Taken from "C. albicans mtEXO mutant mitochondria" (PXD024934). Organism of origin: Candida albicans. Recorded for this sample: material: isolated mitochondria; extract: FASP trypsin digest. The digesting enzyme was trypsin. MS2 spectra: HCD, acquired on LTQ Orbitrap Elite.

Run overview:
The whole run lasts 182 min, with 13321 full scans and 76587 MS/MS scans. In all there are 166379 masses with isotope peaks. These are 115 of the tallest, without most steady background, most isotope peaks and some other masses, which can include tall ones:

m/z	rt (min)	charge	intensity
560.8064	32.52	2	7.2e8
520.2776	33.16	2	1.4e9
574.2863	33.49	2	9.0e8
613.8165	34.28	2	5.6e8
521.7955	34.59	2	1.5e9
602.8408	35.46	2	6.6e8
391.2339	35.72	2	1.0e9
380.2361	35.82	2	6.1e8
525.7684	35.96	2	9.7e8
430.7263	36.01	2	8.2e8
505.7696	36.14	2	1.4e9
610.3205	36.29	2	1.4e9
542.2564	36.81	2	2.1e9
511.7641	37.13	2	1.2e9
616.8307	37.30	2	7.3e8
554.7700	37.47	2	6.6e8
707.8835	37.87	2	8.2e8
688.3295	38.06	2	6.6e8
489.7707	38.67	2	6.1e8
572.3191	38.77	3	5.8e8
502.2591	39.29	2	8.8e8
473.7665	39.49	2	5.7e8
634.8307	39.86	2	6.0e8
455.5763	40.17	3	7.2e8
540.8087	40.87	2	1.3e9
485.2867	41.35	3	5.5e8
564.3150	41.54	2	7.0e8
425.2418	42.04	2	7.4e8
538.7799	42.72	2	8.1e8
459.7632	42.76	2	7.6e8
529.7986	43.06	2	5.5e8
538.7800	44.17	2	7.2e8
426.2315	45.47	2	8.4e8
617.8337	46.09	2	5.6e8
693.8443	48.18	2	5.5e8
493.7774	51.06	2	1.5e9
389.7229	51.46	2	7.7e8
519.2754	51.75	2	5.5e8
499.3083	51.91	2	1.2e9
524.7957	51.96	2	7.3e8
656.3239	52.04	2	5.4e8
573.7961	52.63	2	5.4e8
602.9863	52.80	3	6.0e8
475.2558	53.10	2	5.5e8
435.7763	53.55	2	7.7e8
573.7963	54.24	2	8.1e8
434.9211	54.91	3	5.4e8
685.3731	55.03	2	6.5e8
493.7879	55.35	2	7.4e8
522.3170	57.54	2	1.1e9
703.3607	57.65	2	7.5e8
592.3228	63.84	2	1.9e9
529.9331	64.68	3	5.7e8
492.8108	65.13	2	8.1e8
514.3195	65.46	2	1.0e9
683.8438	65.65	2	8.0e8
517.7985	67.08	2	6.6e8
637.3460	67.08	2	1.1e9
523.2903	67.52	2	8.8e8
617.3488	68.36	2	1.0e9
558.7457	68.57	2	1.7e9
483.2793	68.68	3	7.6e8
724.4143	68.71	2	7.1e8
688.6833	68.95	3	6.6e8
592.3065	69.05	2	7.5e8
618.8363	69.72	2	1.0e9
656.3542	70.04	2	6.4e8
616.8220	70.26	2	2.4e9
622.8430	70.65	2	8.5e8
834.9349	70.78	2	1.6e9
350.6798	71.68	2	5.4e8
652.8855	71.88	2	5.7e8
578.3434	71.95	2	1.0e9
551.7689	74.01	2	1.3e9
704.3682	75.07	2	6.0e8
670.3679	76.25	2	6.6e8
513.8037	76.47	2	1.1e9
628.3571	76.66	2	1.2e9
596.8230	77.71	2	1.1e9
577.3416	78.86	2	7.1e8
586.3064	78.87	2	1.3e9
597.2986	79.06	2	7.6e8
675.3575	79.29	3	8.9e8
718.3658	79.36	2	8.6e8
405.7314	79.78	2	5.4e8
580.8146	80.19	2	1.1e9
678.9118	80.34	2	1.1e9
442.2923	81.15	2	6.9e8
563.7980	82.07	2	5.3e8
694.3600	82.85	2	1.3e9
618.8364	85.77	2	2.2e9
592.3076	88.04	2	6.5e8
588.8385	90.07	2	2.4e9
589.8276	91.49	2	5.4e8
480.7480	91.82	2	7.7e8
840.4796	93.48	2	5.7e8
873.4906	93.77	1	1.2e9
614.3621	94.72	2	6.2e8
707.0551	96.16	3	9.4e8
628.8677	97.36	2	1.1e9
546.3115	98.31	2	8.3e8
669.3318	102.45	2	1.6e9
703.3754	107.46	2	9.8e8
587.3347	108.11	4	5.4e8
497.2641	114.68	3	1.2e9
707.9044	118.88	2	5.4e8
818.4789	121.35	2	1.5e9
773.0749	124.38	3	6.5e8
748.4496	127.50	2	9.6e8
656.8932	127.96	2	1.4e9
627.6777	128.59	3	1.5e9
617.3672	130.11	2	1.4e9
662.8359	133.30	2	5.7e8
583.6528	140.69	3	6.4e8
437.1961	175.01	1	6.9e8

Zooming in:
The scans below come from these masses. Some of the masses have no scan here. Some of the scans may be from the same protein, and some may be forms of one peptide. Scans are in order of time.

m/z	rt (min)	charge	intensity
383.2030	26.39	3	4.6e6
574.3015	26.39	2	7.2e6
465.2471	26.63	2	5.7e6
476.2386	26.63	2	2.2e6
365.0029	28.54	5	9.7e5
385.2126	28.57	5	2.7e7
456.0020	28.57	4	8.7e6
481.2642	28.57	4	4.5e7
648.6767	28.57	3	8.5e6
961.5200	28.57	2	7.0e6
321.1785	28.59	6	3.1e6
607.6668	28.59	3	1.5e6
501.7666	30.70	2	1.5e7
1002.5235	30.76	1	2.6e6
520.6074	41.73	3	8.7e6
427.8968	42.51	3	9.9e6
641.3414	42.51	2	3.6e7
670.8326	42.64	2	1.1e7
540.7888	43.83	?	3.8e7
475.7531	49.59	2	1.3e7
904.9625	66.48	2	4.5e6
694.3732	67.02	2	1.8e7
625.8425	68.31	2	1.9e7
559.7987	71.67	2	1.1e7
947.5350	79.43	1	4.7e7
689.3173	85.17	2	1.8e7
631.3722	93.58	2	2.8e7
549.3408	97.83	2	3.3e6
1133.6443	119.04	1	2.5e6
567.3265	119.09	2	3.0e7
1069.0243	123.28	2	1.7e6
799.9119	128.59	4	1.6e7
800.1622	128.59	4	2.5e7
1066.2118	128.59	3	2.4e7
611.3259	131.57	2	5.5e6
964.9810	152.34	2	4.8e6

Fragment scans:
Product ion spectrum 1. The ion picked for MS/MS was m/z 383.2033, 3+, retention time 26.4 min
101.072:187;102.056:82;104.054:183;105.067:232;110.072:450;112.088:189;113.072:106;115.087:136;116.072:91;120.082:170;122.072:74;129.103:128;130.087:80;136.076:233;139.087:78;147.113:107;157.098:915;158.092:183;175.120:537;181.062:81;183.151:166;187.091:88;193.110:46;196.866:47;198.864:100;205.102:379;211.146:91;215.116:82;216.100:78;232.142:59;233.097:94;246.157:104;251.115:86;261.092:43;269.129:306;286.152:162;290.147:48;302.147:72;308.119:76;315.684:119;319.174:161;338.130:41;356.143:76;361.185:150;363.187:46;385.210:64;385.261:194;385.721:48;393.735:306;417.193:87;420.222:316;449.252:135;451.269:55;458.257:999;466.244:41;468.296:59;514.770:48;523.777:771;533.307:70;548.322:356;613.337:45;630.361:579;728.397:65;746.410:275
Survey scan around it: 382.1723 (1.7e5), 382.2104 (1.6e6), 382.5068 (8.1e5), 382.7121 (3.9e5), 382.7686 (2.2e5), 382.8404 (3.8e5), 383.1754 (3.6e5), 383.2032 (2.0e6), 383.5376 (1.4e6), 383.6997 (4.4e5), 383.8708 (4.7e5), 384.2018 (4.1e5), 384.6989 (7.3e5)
First choice: TMERPITSGR
How sure: very strong
Fragment matches:
- imm. E, 102.06
- imm. M, 104.05
- imm. R-NH3, 112.09
- y1-NH3, 158.09
- y1, 175.12
- int. PI-CO, 183.15
- a2, 205.10
- int. PI, 211.15
- y2-NH3, 215.12
- y2, 232.14
- b2, 233.10
- int. ME, 261.09
- int. ER, 286.15
- y3-NH3, 302.15
- y6 2+, 315.68
- y3, 319.17
- y7 2+, 393.74
- int. MER, 417.19
- y4, 420.22
- y8-H2O 2+, 449.25
- y8 2+, 458.26
- int. RPIT, 468.30
- y9-H2O 2+, 514.77
- y9 2+, 523.78
- y5, 533.31
- y6-NH3, 613.34
- y6, 630.36

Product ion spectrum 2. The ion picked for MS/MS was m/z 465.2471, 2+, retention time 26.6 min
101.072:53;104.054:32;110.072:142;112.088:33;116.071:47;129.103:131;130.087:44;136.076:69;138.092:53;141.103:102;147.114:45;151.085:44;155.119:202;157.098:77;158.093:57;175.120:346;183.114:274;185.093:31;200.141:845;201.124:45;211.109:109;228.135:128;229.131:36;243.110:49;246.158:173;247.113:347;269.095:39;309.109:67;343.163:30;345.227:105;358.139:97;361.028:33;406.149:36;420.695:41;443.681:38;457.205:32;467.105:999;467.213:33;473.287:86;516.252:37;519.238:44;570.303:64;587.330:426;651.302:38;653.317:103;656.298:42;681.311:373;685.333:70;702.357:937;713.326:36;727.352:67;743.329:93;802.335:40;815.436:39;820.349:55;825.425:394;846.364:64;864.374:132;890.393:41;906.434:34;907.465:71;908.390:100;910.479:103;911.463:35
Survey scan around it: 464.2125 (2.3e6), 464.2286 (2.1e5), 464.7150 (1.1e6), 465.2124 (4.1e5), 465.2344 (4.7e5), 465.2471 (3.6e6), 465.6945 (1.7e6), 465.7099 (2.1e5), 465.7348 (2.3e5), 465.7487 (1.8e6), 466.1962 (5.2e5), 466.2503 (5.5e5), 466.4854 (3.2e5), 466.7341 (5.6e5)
First choice: NLDNQVAR
How sure: very strong
Fragment matches:
- imm. Q, 101.07
- imm. R-NH3, 112.09
- y1-NH3, 158.09
- y1, 175.12
- a2, 200.14
- b2-NH3, 211.11
- b2, 228.14
- y2-NH3, 229.13
- int. NQ, 243.11
- y2, 246.16
- b3, 343.16
- y3, 345.23
- int. DNQ, 358.14
- b4, 457.21
- y4, 473.29
- y5-NH3, 570.30
- y5, 587.33
- y6-NH3, 685.33
- y6, 702.36
- y7, 815.44

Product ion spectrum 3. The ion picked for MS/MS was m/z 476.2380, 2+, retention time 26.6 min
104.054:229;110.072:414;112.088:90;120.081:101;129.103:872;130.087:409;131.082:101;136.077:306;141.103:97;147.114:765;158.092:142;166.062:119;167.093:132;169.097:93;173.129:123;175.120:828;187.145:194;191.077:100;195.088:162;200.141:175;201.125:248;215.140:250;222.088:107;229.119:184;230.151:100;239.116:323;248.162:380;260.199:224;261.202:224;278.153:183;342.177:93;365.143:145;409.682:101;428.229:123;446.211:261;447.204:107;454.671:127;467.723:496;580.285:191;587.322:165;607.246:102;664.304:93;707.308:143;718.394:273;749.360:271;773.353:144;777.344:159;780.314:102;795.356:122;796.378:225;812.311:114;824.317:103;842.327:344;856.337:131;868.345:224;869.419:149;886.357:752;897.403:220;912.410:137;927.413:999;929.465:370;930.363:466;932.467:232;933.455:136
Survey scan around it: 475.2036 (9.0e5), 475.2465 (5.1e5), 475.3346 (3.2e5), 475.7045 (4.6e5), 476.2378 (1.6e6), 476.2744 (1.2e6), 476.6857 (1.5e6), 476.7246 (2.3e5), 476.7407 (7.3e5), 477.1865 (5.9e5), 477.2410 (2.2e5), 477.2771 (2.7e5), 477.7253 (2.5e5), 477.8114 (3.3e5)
First choice: not identified

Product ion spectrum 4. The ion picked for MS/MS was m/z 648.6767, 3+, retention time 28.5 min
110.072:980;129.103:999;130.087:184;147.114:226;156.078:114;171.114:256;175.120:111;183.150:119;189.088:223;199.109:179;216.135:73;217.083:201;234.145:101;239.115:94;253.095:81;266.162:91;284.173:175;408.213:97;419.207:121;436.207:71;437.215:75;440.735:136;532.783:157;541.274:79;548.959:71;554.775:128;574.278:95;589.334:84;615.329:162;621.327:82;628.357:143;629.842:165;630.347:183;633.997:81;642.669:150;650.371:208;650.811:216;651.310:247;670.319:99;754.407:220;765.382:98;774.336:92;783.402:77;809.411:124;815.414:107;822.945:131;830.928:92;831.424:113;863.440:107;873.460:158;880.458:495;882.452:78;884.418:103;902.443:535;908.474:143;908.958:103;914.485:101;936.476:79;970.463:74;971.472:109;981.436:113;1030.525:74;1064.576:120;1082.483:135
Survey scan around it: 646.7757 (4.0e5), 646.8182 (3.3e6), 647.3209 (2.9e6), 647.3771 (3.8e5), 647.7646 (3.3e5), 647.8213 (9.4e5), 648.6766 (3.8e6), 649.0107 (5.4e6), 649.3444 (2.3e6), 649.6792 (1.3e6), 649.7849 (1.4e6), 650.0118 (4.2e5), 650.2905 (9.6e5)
First choice: no peptide assigned

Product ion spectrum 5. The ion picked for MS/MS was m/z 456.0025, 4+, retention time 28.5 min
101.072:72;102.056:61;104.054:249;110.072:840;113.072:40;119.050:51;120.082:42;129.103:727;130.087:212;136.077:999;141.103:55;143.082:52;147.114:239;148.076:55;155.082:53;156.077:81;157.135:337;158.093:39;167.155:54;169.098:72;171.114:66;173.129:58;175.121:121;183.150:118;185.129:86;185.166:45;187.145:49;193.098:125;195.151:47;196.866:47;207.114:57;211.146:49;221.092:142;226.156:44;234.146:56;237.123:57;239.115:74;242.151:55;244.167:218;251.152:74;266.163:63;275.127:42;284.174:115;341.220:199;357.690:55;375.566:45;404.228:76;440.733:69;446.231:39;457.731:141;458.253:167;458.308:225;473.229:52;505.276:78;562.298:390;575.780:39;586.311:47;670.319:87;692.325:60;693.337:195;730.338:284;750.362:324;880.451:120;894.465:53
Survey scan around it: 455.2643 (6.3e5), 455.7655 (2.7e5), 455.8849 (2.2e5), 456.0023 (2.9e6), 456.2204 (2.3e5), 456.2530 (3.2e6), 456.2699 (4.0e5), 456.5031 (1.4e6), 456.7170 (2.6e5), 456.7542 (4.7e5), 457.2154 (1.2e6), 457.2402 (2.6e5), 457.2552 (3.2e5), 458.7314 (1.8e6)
First choice: PTHHLQVKPIEEQHK
How sure: strong
Fragment matches:
- imm. Q, 101.07
- imm. E, 102.06
- imm. H, 110.07
- y1-H2O, 129.10
- y1-NH3, 130.09
- y1, 147.11
- a2, 171.11
- y2-H2O, 266.16
- y2, 284.17
- int. LQV, 341.22
- b6 2+, 357.69
- y7 2+, 440.73
- b4, 473.23
- b5, 586.31
- y5, 670.32
- y7, 880.45

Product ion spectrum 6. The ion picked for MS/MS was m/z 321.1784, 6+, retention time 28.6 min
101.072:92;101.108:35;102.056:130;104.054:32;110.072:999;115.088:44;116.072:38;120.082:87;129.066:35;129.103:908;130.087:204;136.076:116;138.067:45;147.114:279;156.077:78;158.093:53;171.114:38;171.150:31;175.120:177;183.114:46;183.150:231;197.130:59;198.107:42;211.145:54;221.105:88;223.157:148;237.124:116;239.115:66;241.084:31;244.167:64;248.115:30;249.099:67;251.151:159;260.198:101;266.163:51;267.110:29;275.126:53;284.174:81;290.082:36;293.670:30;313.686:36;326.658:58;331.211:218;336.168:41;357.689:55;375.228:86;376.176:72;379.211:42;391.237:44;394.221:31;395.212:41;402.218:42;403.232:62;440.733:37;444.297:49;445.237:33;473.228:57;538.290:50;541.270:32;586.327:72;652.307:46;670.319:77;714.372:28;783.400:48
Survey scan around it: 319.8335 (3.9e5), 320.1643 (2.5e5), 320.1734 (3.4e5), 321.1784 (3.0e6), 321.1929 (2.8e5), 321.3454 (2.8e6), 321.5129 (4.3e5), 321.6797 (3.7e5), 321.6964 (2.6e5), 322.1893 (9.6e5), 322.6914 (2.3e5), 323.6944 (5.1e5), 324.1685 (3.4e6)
Against scan 5, this peptide measures about 101.05 Da heavier. The two peak together, so the shorter may have broken off the longer in the ion source. Recurring here: that scan's y1, y2, y5 and y7 2+.
First choice: TPTHHLQVKPIEEQHK
How sure: strong
Fragment matches:
- imm. Q, 101.07
- imm. K, 101.11
- imm. E, 102.06
- imm. H, 110.07
- y1-H2O, 129.10
- y1-NH3, 130.09
- y1, 147.11
- a2, 171.11
- y3-NH3 2+, 198.11
- y2-H2O, 266.16
- y2, 284.17
- y5-H2O 2+, 326.66
- int. PTH, 336.17
- int. THH, 376.18
- int. HLQ, 379.21
- y3-H2O, 394.22
- y3-NH3, 395.21
- y7 2+, 440.73
- int. PTHH, 473.23
- y4, 541.27
- y5-H2O, 652.31
- y5, 670.32
- int. PTHHLQ, 714.37
- y6, 783.40

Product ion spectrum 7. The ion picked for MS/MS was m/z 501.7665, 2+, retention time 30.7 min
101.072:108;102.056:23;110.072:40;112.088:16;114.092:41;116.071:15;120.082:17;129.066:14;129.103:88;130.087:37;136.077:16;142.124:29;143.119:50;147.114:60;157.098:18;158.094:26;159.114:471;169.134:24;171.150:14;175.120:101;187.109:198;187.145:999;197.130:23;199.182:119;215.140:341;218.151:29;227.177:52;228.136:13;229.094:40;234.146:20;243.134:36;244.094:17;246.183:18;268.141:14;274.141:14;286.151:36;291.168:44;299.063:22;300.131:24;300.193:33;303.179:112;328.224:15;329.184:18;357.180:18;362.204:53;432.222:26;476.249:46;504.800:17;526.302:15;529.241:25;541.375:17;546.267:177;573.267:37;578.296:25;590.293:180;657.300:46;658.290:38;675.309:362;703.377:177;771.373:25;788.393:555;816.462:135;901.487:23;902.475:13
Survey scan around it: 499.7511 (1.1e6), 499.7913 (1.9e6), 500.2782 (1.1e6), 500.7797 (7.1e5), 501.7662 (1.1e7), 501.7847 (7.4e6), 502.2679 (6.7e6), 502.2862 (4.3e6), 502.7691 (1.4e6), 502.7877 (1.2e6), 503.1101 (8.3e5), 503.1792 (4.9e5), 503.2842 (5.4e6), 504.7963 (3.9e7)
First choice: TLIENEQR
How sure: very strong
Fragment matches:
- imm. Q, 101.07
- imm. E, 102.06
- imm. R-NH3, 112.09
- y1-NH3, 158.09
- y1, 175.12
- a2, 187.15
- b2-H2O, 197.13
- int. LI-CO, 199.18
- b2, 215.14
- int. LI, 227.18
- int. IE, 243.13
- int. EN, 244.09
- y2-NH3, 286.15
- y2, 303.18
- b3, 328.22
- int. IEN, 357.18
- y3, 432.22
- y4-NH3, 529.24
- y4, 546.27
- y5-H2O, 657.30
- y5, 675.31
- y6-NH3, 771.37
- y6, 788.39
- y7, 901.49

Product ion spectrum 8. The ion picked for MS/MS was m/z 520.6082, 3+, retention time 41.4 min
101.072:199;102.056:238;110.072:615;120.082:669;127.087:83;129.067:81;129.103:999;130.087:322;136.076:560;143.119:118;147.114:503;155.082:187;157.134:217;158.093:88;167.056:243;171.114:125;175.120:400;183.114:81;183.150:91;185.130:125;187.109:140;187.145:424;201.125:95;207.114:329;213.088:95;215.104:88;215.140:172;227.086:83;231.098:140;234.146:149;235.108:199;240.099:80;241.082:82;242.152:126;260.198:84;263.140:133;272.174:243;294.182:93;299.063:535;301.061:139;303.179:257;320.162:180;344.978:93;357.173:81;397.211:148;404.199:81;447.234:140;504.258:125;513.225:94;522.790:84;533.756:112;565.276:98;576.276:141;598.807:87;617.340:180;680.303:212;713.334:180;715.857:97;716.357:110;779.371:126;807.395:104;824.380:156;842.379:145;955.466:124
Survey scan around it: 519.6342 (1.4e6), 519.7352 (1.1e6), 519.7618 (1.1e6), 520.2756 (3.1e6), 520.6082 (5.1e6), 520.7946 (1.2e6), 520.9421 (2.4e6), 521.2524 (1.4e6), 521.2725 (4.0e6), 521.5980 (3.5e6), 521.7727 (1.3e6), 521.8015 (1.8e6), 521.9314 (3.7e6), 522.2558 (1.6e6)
First choice: unidentified

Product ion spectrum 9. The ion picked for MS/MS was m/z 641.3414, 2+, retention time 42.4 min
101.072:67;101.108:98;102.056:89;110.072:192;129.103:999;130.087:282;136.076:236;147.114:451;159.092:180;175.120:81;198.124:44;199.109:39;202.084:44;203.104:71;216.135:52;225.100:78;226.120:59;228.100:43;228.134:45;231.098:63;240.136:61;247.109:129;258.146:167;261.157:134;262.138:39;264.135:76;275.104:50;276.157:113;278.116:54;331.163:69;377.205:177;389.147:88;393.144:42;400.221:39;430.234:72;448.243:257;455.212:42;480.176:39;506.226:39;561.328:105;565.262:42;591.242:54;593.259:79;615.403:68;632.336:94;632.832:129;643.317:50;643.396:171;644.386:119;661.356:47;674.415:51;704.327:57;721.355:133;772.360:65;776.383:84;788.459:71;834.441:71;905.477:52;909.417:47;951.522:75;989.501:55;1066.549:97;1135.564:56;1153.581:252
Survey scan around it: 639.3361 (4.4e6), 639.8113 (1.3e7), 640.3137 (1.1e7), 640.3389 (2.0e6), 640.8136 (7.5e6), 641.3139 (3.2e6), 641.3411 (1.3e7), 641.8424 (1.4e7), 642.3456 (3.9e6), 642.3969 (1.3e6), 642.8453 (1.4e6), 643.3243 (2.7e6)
First choice: KSDYNLIATEK
How sure: very strong
Fragment matches:
- a1, 101.11
- imm. E, 102.06
- y1-H2O, 129.10
- y1-NH3, 130.09
- imm. Y, 136.08
- y1, 147.11
- b2-H2O, 198.12
- b2-NH3, 199.11
- int. TE-CO, 203.10
- b2, 216.14
- int. NL, 228.13
- int. TE, 231.10
- y2-H2O, 258.15
- y2, 276.16
- int. YN, 278.12
- b3, 331.16
- y3, 377.21
- int. DYN, 393.14
- y4-H2O, 430.23
- y4, 448.24
- int. SDYN, 480.18
- int. DYNL, 506.23
- y5, 561.33
- b5-NH3, 591.24
- precursor-H2O 2+, 632.34
- precursor-NH3 2+, 632.83
- y6, 674.42
- b6-NH3, 704.33
- b6, 721.36
- y7, 788.46
- b7, 834.44
- b8, 905.48
- y8, 951.52
- b9-NH3, 989.50
- y9, 1066.55
- b10, 1135.56
- y10, 1153.58

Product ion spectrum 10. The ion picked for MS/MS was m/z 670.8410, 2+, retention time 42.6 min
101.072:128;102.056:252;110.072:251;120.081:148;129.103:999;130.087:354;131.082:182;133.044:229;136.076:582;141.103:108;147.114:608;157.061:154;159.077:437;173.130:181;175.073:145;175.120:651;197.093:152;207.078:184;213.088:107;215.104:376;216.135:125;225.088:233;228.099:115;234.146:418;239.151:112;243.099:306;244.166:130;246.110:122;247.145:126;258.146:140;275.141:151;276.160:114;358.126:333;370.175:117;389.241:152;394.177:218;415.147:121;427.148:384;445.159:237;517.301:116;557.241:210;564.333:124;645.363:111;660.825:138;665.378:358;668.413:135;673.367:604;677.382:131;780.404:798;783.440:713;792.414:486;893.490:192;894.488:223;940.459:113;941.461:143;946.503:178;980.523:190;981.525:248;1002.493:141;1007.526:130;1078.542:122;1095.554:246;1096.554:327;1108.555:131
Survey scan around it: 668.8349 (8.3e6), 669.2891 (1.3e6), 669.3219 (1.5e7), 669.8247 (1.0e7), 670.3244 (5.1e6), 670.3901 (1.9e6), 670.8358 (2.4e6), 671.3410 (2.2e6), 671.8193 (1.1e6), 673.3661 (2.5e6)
First choice: none found

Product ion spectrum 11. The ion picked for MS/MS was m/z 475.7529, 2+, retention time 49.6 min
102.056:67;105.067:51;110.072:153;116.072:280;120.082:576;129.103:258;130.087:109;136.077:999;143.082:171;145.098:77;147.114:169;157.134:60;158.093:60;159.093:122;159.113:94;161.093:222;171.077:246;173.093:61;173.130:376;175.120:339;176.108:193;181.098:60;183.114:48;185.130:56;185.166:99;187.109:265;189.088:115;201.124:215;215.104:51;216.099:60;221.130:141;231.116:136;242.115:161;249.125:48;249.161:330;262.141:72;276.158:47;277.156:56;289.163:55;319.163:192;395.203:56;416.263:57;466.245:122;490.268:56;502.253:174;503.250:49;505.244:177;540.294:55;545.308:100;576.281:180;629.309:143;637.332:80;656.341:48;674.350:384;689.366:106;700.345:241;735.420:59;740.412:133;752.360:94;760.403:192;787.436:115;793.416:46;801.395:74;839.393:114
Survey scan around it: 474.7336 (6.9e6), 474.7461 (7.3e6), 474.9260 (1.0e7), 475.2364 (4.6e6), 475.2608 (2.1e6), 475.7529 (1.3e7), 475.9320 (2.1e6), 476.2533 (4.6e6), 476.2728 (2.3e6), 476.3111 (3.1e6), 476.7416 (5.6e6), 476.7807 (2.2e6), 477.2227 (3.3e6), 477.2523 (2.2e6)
First choice: STALAWGDK selected as M+2
How sure: strong
Fragment matches:
- y1-H2O, 129.10
- y1-NH3, 130.09
- y1, 147.11
- imm. W, 159.09
- a2, 161.09
- b2-H2O, 171.08
- b2, 189.09
- b3-H2O, 242.12
- y2, 262.14
- y3, 319.16
- y4, 505.24
- y5, 576.28
- y6, 689.37
- y7, 760.40

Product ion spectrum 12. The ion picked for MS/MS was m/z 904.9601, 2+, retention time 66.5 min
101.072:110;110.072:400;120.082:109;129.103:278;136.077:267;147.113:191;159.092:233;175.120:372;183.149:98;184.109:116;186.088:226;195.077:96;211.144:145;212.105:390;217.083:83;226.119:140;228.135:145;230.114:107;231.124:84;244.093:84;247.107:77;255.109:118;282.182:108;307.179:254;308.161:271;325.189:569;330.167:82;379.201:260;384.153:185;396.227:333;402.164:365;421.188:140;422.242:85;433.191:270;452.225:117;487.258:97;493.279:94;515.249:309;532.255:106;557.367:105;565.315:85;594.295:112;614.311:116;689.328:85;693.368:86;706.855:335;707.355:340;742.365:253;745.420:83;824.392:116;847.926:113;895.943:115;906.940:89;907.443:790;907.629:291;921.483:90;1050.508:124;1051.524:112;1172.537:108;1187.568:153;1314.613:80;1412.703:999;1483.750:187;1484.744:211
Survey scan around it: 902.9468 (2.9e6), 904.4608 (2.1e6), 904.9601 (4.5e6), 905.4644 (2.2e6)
First choice: NPLAPQHEENILYNR selected as M+1
How sure: very strong
Fragment matches:
- imm. Q, 101.07
- imm. H, 110.07
- imm. Y, 136.08
- y1, 175.12
- int. PL-CO, 183.15
- a2, 184.11
- b2-NH3, 195.08
- int. PL, 211.14
- b2, 212.11
- int. PQ, 226.12
- int. NI, 228.14
- int. EN, 244.09
- int. PLA, 282.18
- b3-H2O, 307.18
- b3-NH3, 308.16
- b3, 325.19
- b4-NH3, 379.20
- b4, 396.23
- y3, 452.23
- b5, 493.28
- y4, 565.32
- y9 2+, 594.30
- y11 2+, 706.86
- y11 2+ isotope, 707.36
- y12 2+, 742.37
- precursor-NH3 2+, 895.94
- y7, 921.48
- y8, 1050.51
- y9, 1187.57
- y11, 1412.70
- y12, 1483.75
- y12 isotope, 1484.74

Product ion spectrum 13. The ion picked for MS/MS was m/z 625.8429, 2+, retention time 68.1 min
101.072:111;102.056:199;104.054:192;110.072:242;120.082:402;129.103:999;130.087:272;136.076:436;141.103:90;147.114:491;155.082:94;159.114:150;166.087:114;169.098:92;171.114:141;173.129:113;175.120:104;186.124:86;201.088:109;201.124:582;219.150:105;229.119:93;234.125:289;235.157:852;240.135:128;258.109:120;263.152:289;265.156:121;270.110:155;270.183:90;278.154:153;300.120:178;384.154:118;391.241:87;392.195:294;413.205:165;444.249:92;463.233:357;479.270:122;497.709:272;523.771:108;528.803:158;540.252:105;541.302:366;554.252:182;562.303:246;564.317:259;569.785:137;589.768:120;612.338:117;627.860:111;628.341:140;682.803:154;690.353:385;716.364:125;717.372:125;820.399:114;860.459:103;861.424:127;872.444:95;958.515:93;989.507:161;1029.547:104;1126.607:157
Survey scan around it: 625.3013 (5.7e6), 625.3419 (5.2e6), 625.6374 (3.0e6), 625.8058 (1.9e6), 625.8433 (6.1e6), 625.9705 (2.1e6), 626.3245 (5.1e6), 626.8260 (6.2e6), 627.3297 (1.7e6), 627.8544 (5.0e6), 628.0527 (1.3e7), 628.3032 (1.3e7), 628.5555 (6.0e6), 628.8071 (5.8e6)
First choice: unidentified

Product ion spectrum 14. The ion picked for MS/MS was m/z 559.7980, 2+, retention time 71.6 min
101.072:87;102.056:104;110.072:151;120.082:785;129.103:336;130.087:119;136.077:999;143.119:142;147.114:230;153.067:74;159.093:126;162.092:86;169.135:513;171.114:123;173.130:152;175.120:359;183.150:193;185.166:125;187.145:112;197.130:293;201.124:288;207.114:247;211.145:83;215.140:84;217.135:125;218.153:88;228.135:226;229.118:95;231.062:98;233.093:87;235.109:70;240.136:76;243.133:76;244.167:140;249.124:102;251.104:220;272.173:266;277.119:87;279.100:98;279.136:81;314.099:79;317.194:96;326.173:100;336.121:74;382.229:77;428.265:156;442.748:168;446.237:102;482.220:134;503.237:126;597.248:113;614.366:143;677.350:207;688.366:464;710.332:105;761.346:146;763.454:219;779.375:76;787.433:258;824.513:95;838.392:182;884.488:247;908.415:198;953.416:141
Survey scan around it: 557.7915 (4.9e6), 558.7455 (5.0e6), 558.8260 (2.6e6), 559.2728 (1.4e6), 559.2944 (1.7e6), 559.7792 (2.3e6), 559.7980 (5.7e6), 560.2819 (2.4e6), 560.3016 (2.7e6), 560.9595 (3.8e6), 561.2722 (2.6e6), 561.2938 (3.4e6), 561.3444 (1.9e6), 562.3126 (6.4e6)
First choice: FSPVELEAAR
How sure: very strong
Fragment matches:
- imm. E, 102.06
- imm. F, 120.08
- y1, 175.12
- a2, 207.11
- b2, 235.11
- y3, 317.19
- int. PVE, 326.17
- y8 2+, 442.75
- y4, 446.24
- y6, 688.37
- y7, 787.43
- y8, 884.49
Further peaks fit a co-eluting peptide: YDGALDC[+57.0215]FR, charge 2, m/z 558.75; its peaks: b2 279.10, b3 336.12, y3 482.22, y4 597.25, y5 710.33, y7 838.39, y8 953.42

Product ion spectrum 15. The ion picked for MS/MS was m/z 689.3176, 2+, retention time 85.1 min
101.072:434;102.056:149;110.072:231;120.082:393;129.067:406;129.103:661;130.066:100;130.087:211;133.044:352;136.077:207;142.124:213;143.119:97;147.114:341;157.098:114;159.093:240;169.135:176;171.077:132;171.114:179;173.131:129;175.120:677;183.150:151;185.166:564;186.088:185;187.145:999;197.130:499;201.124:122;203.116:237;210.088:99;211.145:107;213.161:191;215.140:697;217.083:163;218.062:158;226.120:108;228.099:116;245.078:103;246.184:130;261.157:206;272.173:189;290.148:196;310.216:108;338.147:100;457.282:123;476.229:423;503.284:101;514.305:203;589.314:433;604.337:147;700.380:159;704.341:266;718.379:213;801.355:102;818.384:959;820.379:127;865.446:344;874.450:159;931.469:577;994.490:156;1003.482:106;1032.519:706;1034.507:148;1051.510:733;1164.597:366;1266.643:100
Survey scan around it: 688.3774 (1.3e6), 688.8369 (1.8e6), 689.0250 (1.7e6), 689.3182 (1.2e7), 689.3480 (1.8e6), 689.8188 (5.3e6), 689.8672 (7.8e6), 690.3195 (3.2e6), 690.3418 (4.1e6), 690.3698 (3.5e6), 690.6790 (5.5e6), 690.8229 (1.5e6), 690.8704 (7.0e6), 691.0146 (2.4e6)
First choice: GAGC[+57.0215]TINDIWDR
How sure: very strong
Fragment matches:
- a2, 101.07
- b2, 129.07
- imm. C(cam), 133.04
- imm. W, 159.09
- y1, 175.12
- b3, 186.09
- y2, 290.15
- y3, 476.23
- y4, 589.31
- y5, 704.34
- y6-NH3, 801.36
- y6, 818.38
- y7, 931.47
- y8, 1032.52
Further peaks fit a co-eluting peptide: ITLGEFNTQEVK, charge 2, m/z 689.87; its peaks: y1 147.11, b2 215.14, y2 246.18, y4 503.28, y5 604.34, y6 718.38, y7 865.45, y8 994.49, y9 1051.51, y10 1164.60

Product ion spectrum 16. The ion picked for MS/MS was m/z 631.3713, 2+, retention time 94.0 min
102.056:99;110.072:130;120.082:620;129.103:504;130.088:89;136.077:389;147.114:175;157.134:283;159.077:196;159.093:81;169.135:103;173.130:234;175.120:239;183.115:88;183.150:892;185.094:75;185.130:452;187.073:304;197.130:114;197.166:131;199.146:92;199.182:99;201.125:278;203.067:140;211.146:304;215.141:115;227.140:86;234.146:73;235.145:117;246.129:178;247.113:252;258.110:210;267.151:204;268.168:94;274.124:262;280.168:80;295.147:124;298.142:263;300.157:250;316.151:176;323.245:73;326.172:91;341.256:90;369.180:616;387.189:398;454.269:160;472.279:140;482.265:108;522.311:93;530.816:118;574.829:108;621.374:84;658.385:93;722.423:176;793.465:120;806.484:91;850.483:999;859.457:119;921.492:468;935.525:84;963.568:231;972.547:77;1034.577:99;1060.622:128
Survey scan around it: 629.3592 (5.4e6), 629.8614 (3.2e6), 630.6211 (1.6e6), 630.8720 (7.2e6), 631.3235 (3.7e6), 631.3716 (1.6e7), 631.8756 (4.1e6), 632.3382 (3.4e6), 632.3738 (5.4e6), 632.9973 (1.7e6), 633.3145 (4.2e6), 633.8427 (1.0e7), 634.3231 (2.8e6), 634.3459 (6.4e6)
First choice: LSPIGATVYLAR selected as M+1
How sure: strong
Fragment matches:
- imm. Y, 136.08
- a2, 173.13
- y1, 175.12
- b2-H2O, 183.12
- b2, 201.13
- int. PIG, 268.17
- b3-H2O, 280.17
- y4, 522.31
- y10 2+, 530.82
- y5, 621.37
- y6, 722.42
- y7, 793.47
- y8, 850.48
- y9, 963.57
- y10, 1060.62

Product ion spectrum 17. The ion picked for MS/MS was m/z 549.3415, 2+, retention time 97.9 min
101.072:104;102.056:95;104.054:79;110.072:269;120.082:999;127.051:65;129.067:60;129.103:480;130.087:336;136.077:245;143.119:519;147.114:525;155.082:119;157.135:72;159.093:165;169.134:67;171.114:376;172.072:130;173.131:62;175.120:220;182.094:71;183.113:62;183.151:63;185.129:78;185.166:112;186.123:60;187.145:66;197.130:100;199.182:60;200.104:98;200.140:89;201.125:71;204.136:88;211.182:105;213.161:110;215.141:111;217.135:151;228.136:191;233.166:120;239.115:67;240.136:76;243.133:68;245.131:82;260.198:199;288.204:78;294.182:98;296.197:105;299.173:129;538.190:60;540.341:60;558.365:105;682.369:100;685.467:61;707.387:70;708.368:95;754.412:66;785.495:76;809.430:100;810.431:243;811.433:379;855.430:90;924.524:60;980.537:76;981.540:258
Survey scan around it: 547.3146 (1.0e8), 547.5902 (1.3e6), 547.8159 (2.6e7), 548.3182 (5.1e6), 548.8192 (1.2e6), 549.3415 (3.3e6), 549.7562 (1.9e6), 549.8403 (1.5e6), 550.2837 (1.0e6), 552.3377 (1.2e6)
First choice: QAINIANIIK
How sure: very strong
Fragment matches:
- a1, 101.07
- y1-H2O, 129.10
- y1-NH3, 130.09
- y1, 147.11
- b2-H2O, 182.09
- b2, 200.10
- y2, 260.20
- y5, 558.37
- b7-H2O, 707.39
- b7-NH3, 708.37
- y7, 785.50

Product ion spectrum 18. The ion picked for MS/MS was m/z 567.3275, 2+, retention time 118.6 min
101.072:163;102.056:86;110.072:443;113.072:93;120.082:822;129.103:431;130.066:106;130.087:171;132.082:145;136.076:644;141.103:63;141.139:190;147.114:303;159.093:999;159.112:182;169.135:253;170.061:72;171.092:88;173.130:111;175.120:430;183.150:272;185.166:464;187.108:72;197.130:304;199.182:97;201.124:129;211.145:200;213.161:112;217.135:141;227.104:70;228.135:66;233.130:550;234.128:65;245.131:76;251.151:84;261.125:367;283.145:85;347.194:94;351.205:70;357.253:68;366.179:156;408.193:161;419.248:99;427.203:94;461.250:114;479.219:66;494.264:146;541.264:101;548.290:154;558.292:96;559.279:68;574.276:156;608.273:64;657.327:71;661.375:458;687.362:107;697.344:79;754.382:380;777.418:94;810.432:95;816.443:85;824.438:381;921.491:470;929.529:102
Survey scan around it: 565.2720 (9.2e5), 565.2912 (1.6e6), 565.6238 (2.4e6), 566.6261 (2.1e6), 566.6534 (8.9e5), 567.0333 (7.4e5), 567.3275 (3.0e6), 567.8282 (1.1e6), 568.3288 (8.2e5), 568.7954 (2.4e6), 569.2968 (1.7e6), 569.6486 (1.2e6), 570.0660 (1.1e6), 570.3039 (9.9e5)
First choice: VIPYLELMR
How sure: very strong
Fragment matches:
- imm. E, 102.06
- imm. Y, 136.08
- y1, 175.12
- a2, 185.17
- b2, 213.16
- y3, 419.25
- y7 2+, 461.25
- y4, 548.29
- y5, 661.38
- y6, 824.44
- y7, 921.49

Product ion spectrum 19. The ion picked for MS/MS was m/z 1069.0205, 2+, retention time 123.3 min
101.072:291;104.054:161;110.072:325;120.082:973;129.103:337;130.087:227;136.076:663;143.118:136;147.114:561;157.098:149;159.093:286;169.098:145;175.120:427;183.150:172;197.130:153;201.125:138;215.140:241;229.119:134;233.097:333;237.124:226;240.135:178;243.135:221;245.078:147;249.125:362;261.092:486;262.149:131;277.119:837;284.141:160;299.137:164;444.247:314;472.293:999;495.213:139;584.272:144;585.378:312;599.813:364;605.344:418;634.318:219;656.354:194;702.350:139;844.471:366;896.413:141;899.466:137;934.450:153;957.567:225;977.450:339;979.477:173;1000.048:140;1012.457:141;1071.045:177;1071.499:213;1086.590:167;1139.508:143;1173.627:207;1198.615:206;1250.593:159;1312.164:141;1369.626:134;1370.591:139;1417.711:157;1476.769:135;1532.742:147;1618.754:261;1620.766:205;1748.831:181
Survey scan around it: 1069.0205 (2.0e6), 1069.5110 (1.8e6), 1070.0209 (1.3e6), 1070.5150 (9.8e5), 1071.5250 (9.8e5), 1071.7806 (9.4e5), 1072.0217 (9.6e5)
First choice: FEIESDENSELMQLPISR
How sure: very strong
Fragment matches:
- imm. Q, 101.07
- imm. M, 104.05
- imm. F, 120.08
- y1, 175.12
- a2, 249.13
- y2, 262.15
- b2, 277.12
- y4, 472.29
- y5, 585.38
- y7, 844.47
- y8, 957.57
- y9, 1086.59
- y10, 1173.63
- y14, 1618.75

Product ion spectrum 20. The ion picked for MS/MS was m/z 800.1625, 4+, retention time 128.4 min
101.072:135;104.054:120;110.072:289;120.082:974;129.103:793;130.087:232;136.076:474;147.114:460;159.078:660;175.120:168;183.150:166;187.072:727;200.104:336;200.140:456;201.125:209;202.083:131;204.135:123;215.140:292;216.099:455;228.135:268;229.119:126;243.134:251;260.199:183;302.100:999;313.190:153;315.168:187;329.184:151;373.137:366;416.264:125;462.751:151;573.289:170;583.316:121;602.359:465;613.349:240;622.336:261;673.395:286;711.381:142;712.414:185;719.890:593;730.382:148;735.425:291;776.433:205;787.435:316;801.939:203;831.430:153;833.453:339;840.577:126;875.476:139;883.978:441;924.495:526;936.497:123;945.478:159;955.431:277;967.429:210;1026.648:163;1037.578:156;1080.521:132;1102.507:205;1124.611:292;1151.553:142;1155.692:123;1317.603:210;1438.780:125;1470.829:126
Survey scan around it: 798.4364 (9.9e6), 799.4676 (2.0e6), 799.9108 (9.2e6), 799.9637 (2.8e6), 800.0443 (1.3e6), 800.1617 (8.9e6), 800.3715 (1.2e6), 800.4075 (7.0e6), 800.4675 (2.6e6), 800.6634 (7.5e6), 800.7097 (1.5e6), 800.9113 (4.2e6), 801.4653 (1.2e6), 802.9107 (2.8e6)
First choice: DADAPIKDEFTNLTNISNLSIHNAPSGTLK selected as M+1
How sure: very strong
Fragment matches:
- imm. H, 110.07
- imm. F, 120.08
- y1-H2O, 129.10
- y1-NH3, 130.09
- y1, 147.11
- a2, 159.08
- b2, 187.07
- int. NL-CO, 200.14
- y4-NH3 2+, 201.13
- int. SN, 202.08
- int. LT, 215.14
- int. TN, 216.10
- int. NL, 228.14
- y2, 260.20
- b3, 302.10
- int. NIS, 315.17
- int. TNL, 329.18
- b4, 373.14
- y9 2+, 462.75
- int. PIKDE, 583.32
- y6, 602.36
- y7, 673.40
- y14 2+, 719.89
- int. PIKDEF, 730.38
- y15 2+, 776.43
- y8, 787.44
- y16 2+, 833.45
- y17 2+, 883.98
- y9, 924.50
- y10, 1037.58
- b10, 1102.51
- y11, 1124.61
- b12, 1317.60
- y14, 1438.78

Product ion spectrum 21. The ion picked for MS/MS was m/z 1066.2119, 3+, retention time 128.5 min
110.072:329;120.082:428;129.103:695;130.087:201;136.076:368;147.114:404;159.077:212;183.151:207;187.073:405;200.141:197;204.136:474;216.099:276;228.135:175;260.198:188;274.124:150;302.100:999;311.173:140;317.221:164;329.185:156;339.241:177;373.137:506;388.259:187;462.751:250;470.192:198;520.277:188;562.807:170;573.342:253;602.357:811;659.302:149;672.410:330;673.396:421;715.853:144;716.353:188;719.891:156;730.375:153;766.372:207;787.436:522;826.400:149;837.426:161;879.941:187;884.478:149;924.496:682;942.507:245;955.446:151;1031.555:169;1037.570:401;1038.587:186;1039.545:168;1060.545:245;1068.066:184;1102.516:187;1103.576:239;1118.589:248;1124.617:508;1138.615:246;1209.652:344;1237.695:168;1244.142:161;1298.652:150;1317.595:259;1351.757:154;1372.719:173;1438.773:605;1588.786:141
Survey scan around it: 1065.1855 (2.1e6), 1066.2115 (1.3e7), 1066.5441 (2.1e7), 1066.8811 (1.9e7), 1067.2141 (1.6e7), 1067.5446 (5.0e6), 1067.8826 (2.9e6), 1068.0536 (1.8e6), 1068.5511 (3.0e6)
First choice: DADAPIKDEFTNLTNISNLSIHNAPSGTLK
How sure: very strong
Fragment matches:
- imm. H, 110.07
- imm. F, 120.08
- y1-H2O, 129.10
- y1-NH3, 130.09
- y1, 147.11
- a2, 159.08
- b2, 187.07
- int. NL-CO, 200.14
- int. TN, 216.10
- int. NL, 228.14
- y2, 260.20
- b3, 302.10
- int. TNL-H2O, 311.17
- int. TNL, 329.19
- int. PIK, 339.24
- b4, 373.14
- y9 2+, 462.75
- b5, 470.19
- y11 2+, 562.81
- y6, 602.36
- b12 2+, 659.30
- y7, 673.40
- b13 2+, 715.85
- b13 2+ isotope, 716.35
- y14 2+, 719.89
- b14 2+, 766.37
- y8, 787.44
- b8, 826.40
- b16 2+, 879.94
- y9, 924.50
- b9, 955.45
- y10, 1037.57
- y20-NH3 2+, 1039.55
- precursor-NH3 3+, 1060.55
- b10, 1102.52
- y11, 1124.62
- y12, 1237.70
- b12, 1317.60
- y13, 1351.76
- y14, 1438.77

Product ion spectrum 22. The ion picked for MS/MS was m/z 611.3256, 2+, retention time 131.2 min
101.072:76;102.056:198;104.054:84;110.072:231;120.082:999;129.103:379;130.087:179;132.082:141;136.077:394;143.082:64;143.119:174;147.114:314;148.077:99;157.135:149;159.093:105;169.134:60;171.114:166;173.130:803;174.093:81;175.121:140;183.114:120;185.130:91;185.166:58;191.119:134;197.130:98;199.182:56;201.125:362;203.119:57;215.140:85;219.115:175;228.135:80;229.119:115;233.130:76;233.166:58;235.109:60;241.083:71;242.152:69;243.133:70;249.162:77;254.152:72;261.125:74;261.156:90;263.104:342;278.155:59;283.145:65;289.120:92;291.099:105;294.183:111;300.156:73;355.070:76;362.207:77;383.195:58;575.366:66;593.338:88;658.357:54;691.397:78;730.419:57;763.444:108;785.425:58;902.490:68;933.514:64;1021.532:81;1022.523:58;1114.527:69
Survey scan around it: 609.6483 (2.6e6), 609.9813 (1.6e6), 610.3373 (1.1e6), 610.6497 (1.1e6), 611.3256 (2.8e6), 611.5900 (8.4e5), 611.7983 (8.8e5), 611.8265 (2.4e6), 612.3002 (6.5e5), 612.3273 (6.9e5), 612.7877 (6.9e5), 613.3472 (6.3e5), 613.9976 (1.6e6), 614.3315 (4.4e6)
First choice: SLEEGLADIFK
How sure: very strong
Fragment matches:
- imm. E, 102.06
- imm. F, 120.08
- y1-H2O, 129.10
- y1-NH3, 130.09
- y1, 147.11
- a2, 173.13
- b2-H2O, 183.11
- b2, 201.13
- int. GLA, 242.15
- y2, 294.18
- int. EGL, 300.16
- y5, 593.34
- y7, 763.44
- y9, 1021.53

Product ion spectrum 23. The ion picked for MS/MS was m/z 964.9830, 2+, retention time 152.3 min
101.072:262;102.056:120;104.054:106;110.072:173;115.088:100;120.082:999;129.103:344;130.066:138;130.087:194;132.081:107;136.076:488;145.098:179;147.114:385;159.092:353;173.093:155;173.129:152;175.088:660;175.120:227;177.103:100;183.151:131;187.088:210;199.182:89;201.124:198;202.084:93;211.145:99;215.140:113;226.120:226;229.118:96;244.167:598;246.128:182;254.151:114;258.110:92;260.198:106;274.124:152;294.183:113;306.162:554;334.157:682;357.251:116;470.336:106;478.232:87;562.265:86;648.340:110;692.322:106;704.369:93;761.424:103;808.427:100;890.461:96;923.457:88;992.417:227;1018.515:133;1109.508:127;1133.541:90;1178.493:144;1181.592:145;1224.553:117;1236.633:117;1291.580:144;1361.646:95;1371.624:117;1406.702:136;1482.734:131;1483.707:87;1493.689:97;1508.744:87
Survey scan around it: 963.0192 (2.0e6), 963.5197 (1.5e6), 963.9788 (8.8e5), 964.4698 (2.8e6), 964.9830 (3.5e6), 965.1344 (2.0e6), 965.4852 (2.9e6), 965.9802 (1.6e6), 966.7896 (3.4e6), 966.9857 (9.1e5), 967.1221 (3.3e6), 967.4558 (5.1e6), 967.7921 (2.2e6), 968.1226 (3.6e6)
First choice: FWIDMNDYSSSILLPK
How sure: very strong
Fragment matches:
- imm. M, 104.05
- imm. F, 120.08
- y1-H2O, 129.10
- y1-NH3, 130.09
- imm. Y, 136.08
- y1, 147.11
- imm. W, 159.09
- int. SI-CO, 173.13
- int. LP-CO, 183.15
- int. SI, 201.12
- int. LP, 211.15
- int. ID, 229.12
- y2, 244.17
- a2, 306.16
- b2, 334.16
- y3, 357.25
- y4, 470.34
- b4, 562.27
- y13, 1482.73

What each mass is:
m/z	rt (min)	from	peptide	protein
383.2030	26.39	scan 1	TMERPITSGR	COQ2
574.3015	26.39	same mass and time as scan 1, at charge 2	TMERPITSGR	COQ2
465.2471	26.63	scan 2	NLDNQVAR	COQ2
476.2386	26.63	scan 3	unassigned	-
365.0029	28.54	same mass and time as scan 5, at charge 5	PTHHLQVKPIEEQHK	OSH4
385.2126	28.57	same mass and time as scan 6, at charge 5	TPTHHLQVKPIEEQHK	OSH4
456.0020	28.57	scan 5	PTHHLQVKPIEEQHK	OSH4
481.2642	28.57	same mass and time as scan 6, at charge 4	TPTHHLQVKPIEEQHK	OSH4
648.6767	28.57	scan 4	unassigned	-
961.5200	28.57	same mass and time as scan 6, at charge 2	TPTHHLQVKPIEEQHK	OSH4
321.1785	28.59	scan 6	TPTHHLQVKPIEEQHK	OSH4
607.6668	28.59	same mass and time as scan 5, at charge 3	PTHHLQVKPIEEQHK	OSH4
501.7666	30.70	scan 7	TLIENEQR	OSH4
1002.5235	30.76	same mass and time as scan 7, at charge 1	TLIENEQR	OSH4
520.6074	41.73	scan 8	unassigned	-
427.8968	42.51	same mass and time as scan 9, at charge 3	KSDYNLIATEK	OSH4
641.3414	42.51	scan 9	KSDYNLIATEK	OSH4
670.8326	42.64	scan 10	unassigned	-
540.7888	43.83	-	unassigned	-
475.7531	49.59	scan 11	STALAWGDK selected as M+2	COQ2
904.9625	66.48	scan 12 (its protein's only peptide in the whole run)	NPLAPQHEENILYNR selected as M+1	RSC58 (rests on one peptide)
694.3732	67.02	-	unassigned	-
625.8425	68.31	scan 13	unassigned	-
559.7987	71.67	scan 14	FSPVELEAAR	COQ2
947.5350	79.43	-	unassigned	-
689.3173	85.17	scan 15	GAGC[+57.0215]TINDIWDR	COQ2
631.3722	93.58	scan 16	LSPIGATVYLAR selected as M+1	GCV1
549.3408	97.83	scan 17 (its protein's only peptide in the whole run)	QAINIANIIK	RSC58 (rests on one peptide)
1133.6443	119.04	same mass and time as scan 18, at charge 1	VIPYLELMR	COQ2
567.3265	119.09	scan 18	VIPYLELMR	COQ2
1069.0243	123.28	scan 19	FEIESDENSELMQLPISR	Oxidant-induced cell-cycle arrest protein 5 (Q5A7M4)
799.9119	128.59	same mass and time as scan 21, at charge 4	DADAPIKDEFTNLTNISNLSIHNAPSGTLK	OSH4
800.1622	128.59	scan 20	DADAPIKDEFTNLTNISNLSIHNAPSGTLK selected as M+1	OSH4
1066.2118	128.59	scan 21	DADAPIKDEFTNLTNISNLSIHNAPSGTLK	OSH4
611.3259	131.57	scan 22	SLEEGLADIFK	Oxidant-induced cell-cycle arrest protein 5 (Q5A7M4)
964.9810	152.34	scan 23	FWIDMNDYSSSILLPK	Oxidant-induced cell-cycle arrest protein 5 (Q5A7M4)

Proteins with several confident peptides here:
- Scans 1, 2, 11, 14, 15 and 18: 6 peptides of 4-hydroxybenzoate polyprenyltransferase, mitochondrial (COQ2, A0A1D8PU83). These scans cover residues 31-40, 57-65, 113-142 and 255-263 of its 348 residues.
- Scans 5, 6, 7, 9, 20 and 21: 5 peptides of Oxysterol-binding protein (OSH4, A0A1D8PHG1). These scans cover residues 298-313, 329-347 and 374-403 of its 430 residues.
- Scans 12 and 17: 2 peptides of Chromatin structure-remodeling complex protein RSC58 (RSC58, A0A1D8PG45). These scans cover residues 416-425 and 476-490 of its 568 residues.
- Scans 19, 22 and 23: 3 peptides of Oxidant-induced cell-cycle arrest protein 5 (CAALFM_C300270CA, Q5A7M4). These scans cover residues 99-114, 195-212 and 258-268 of its 498 residues.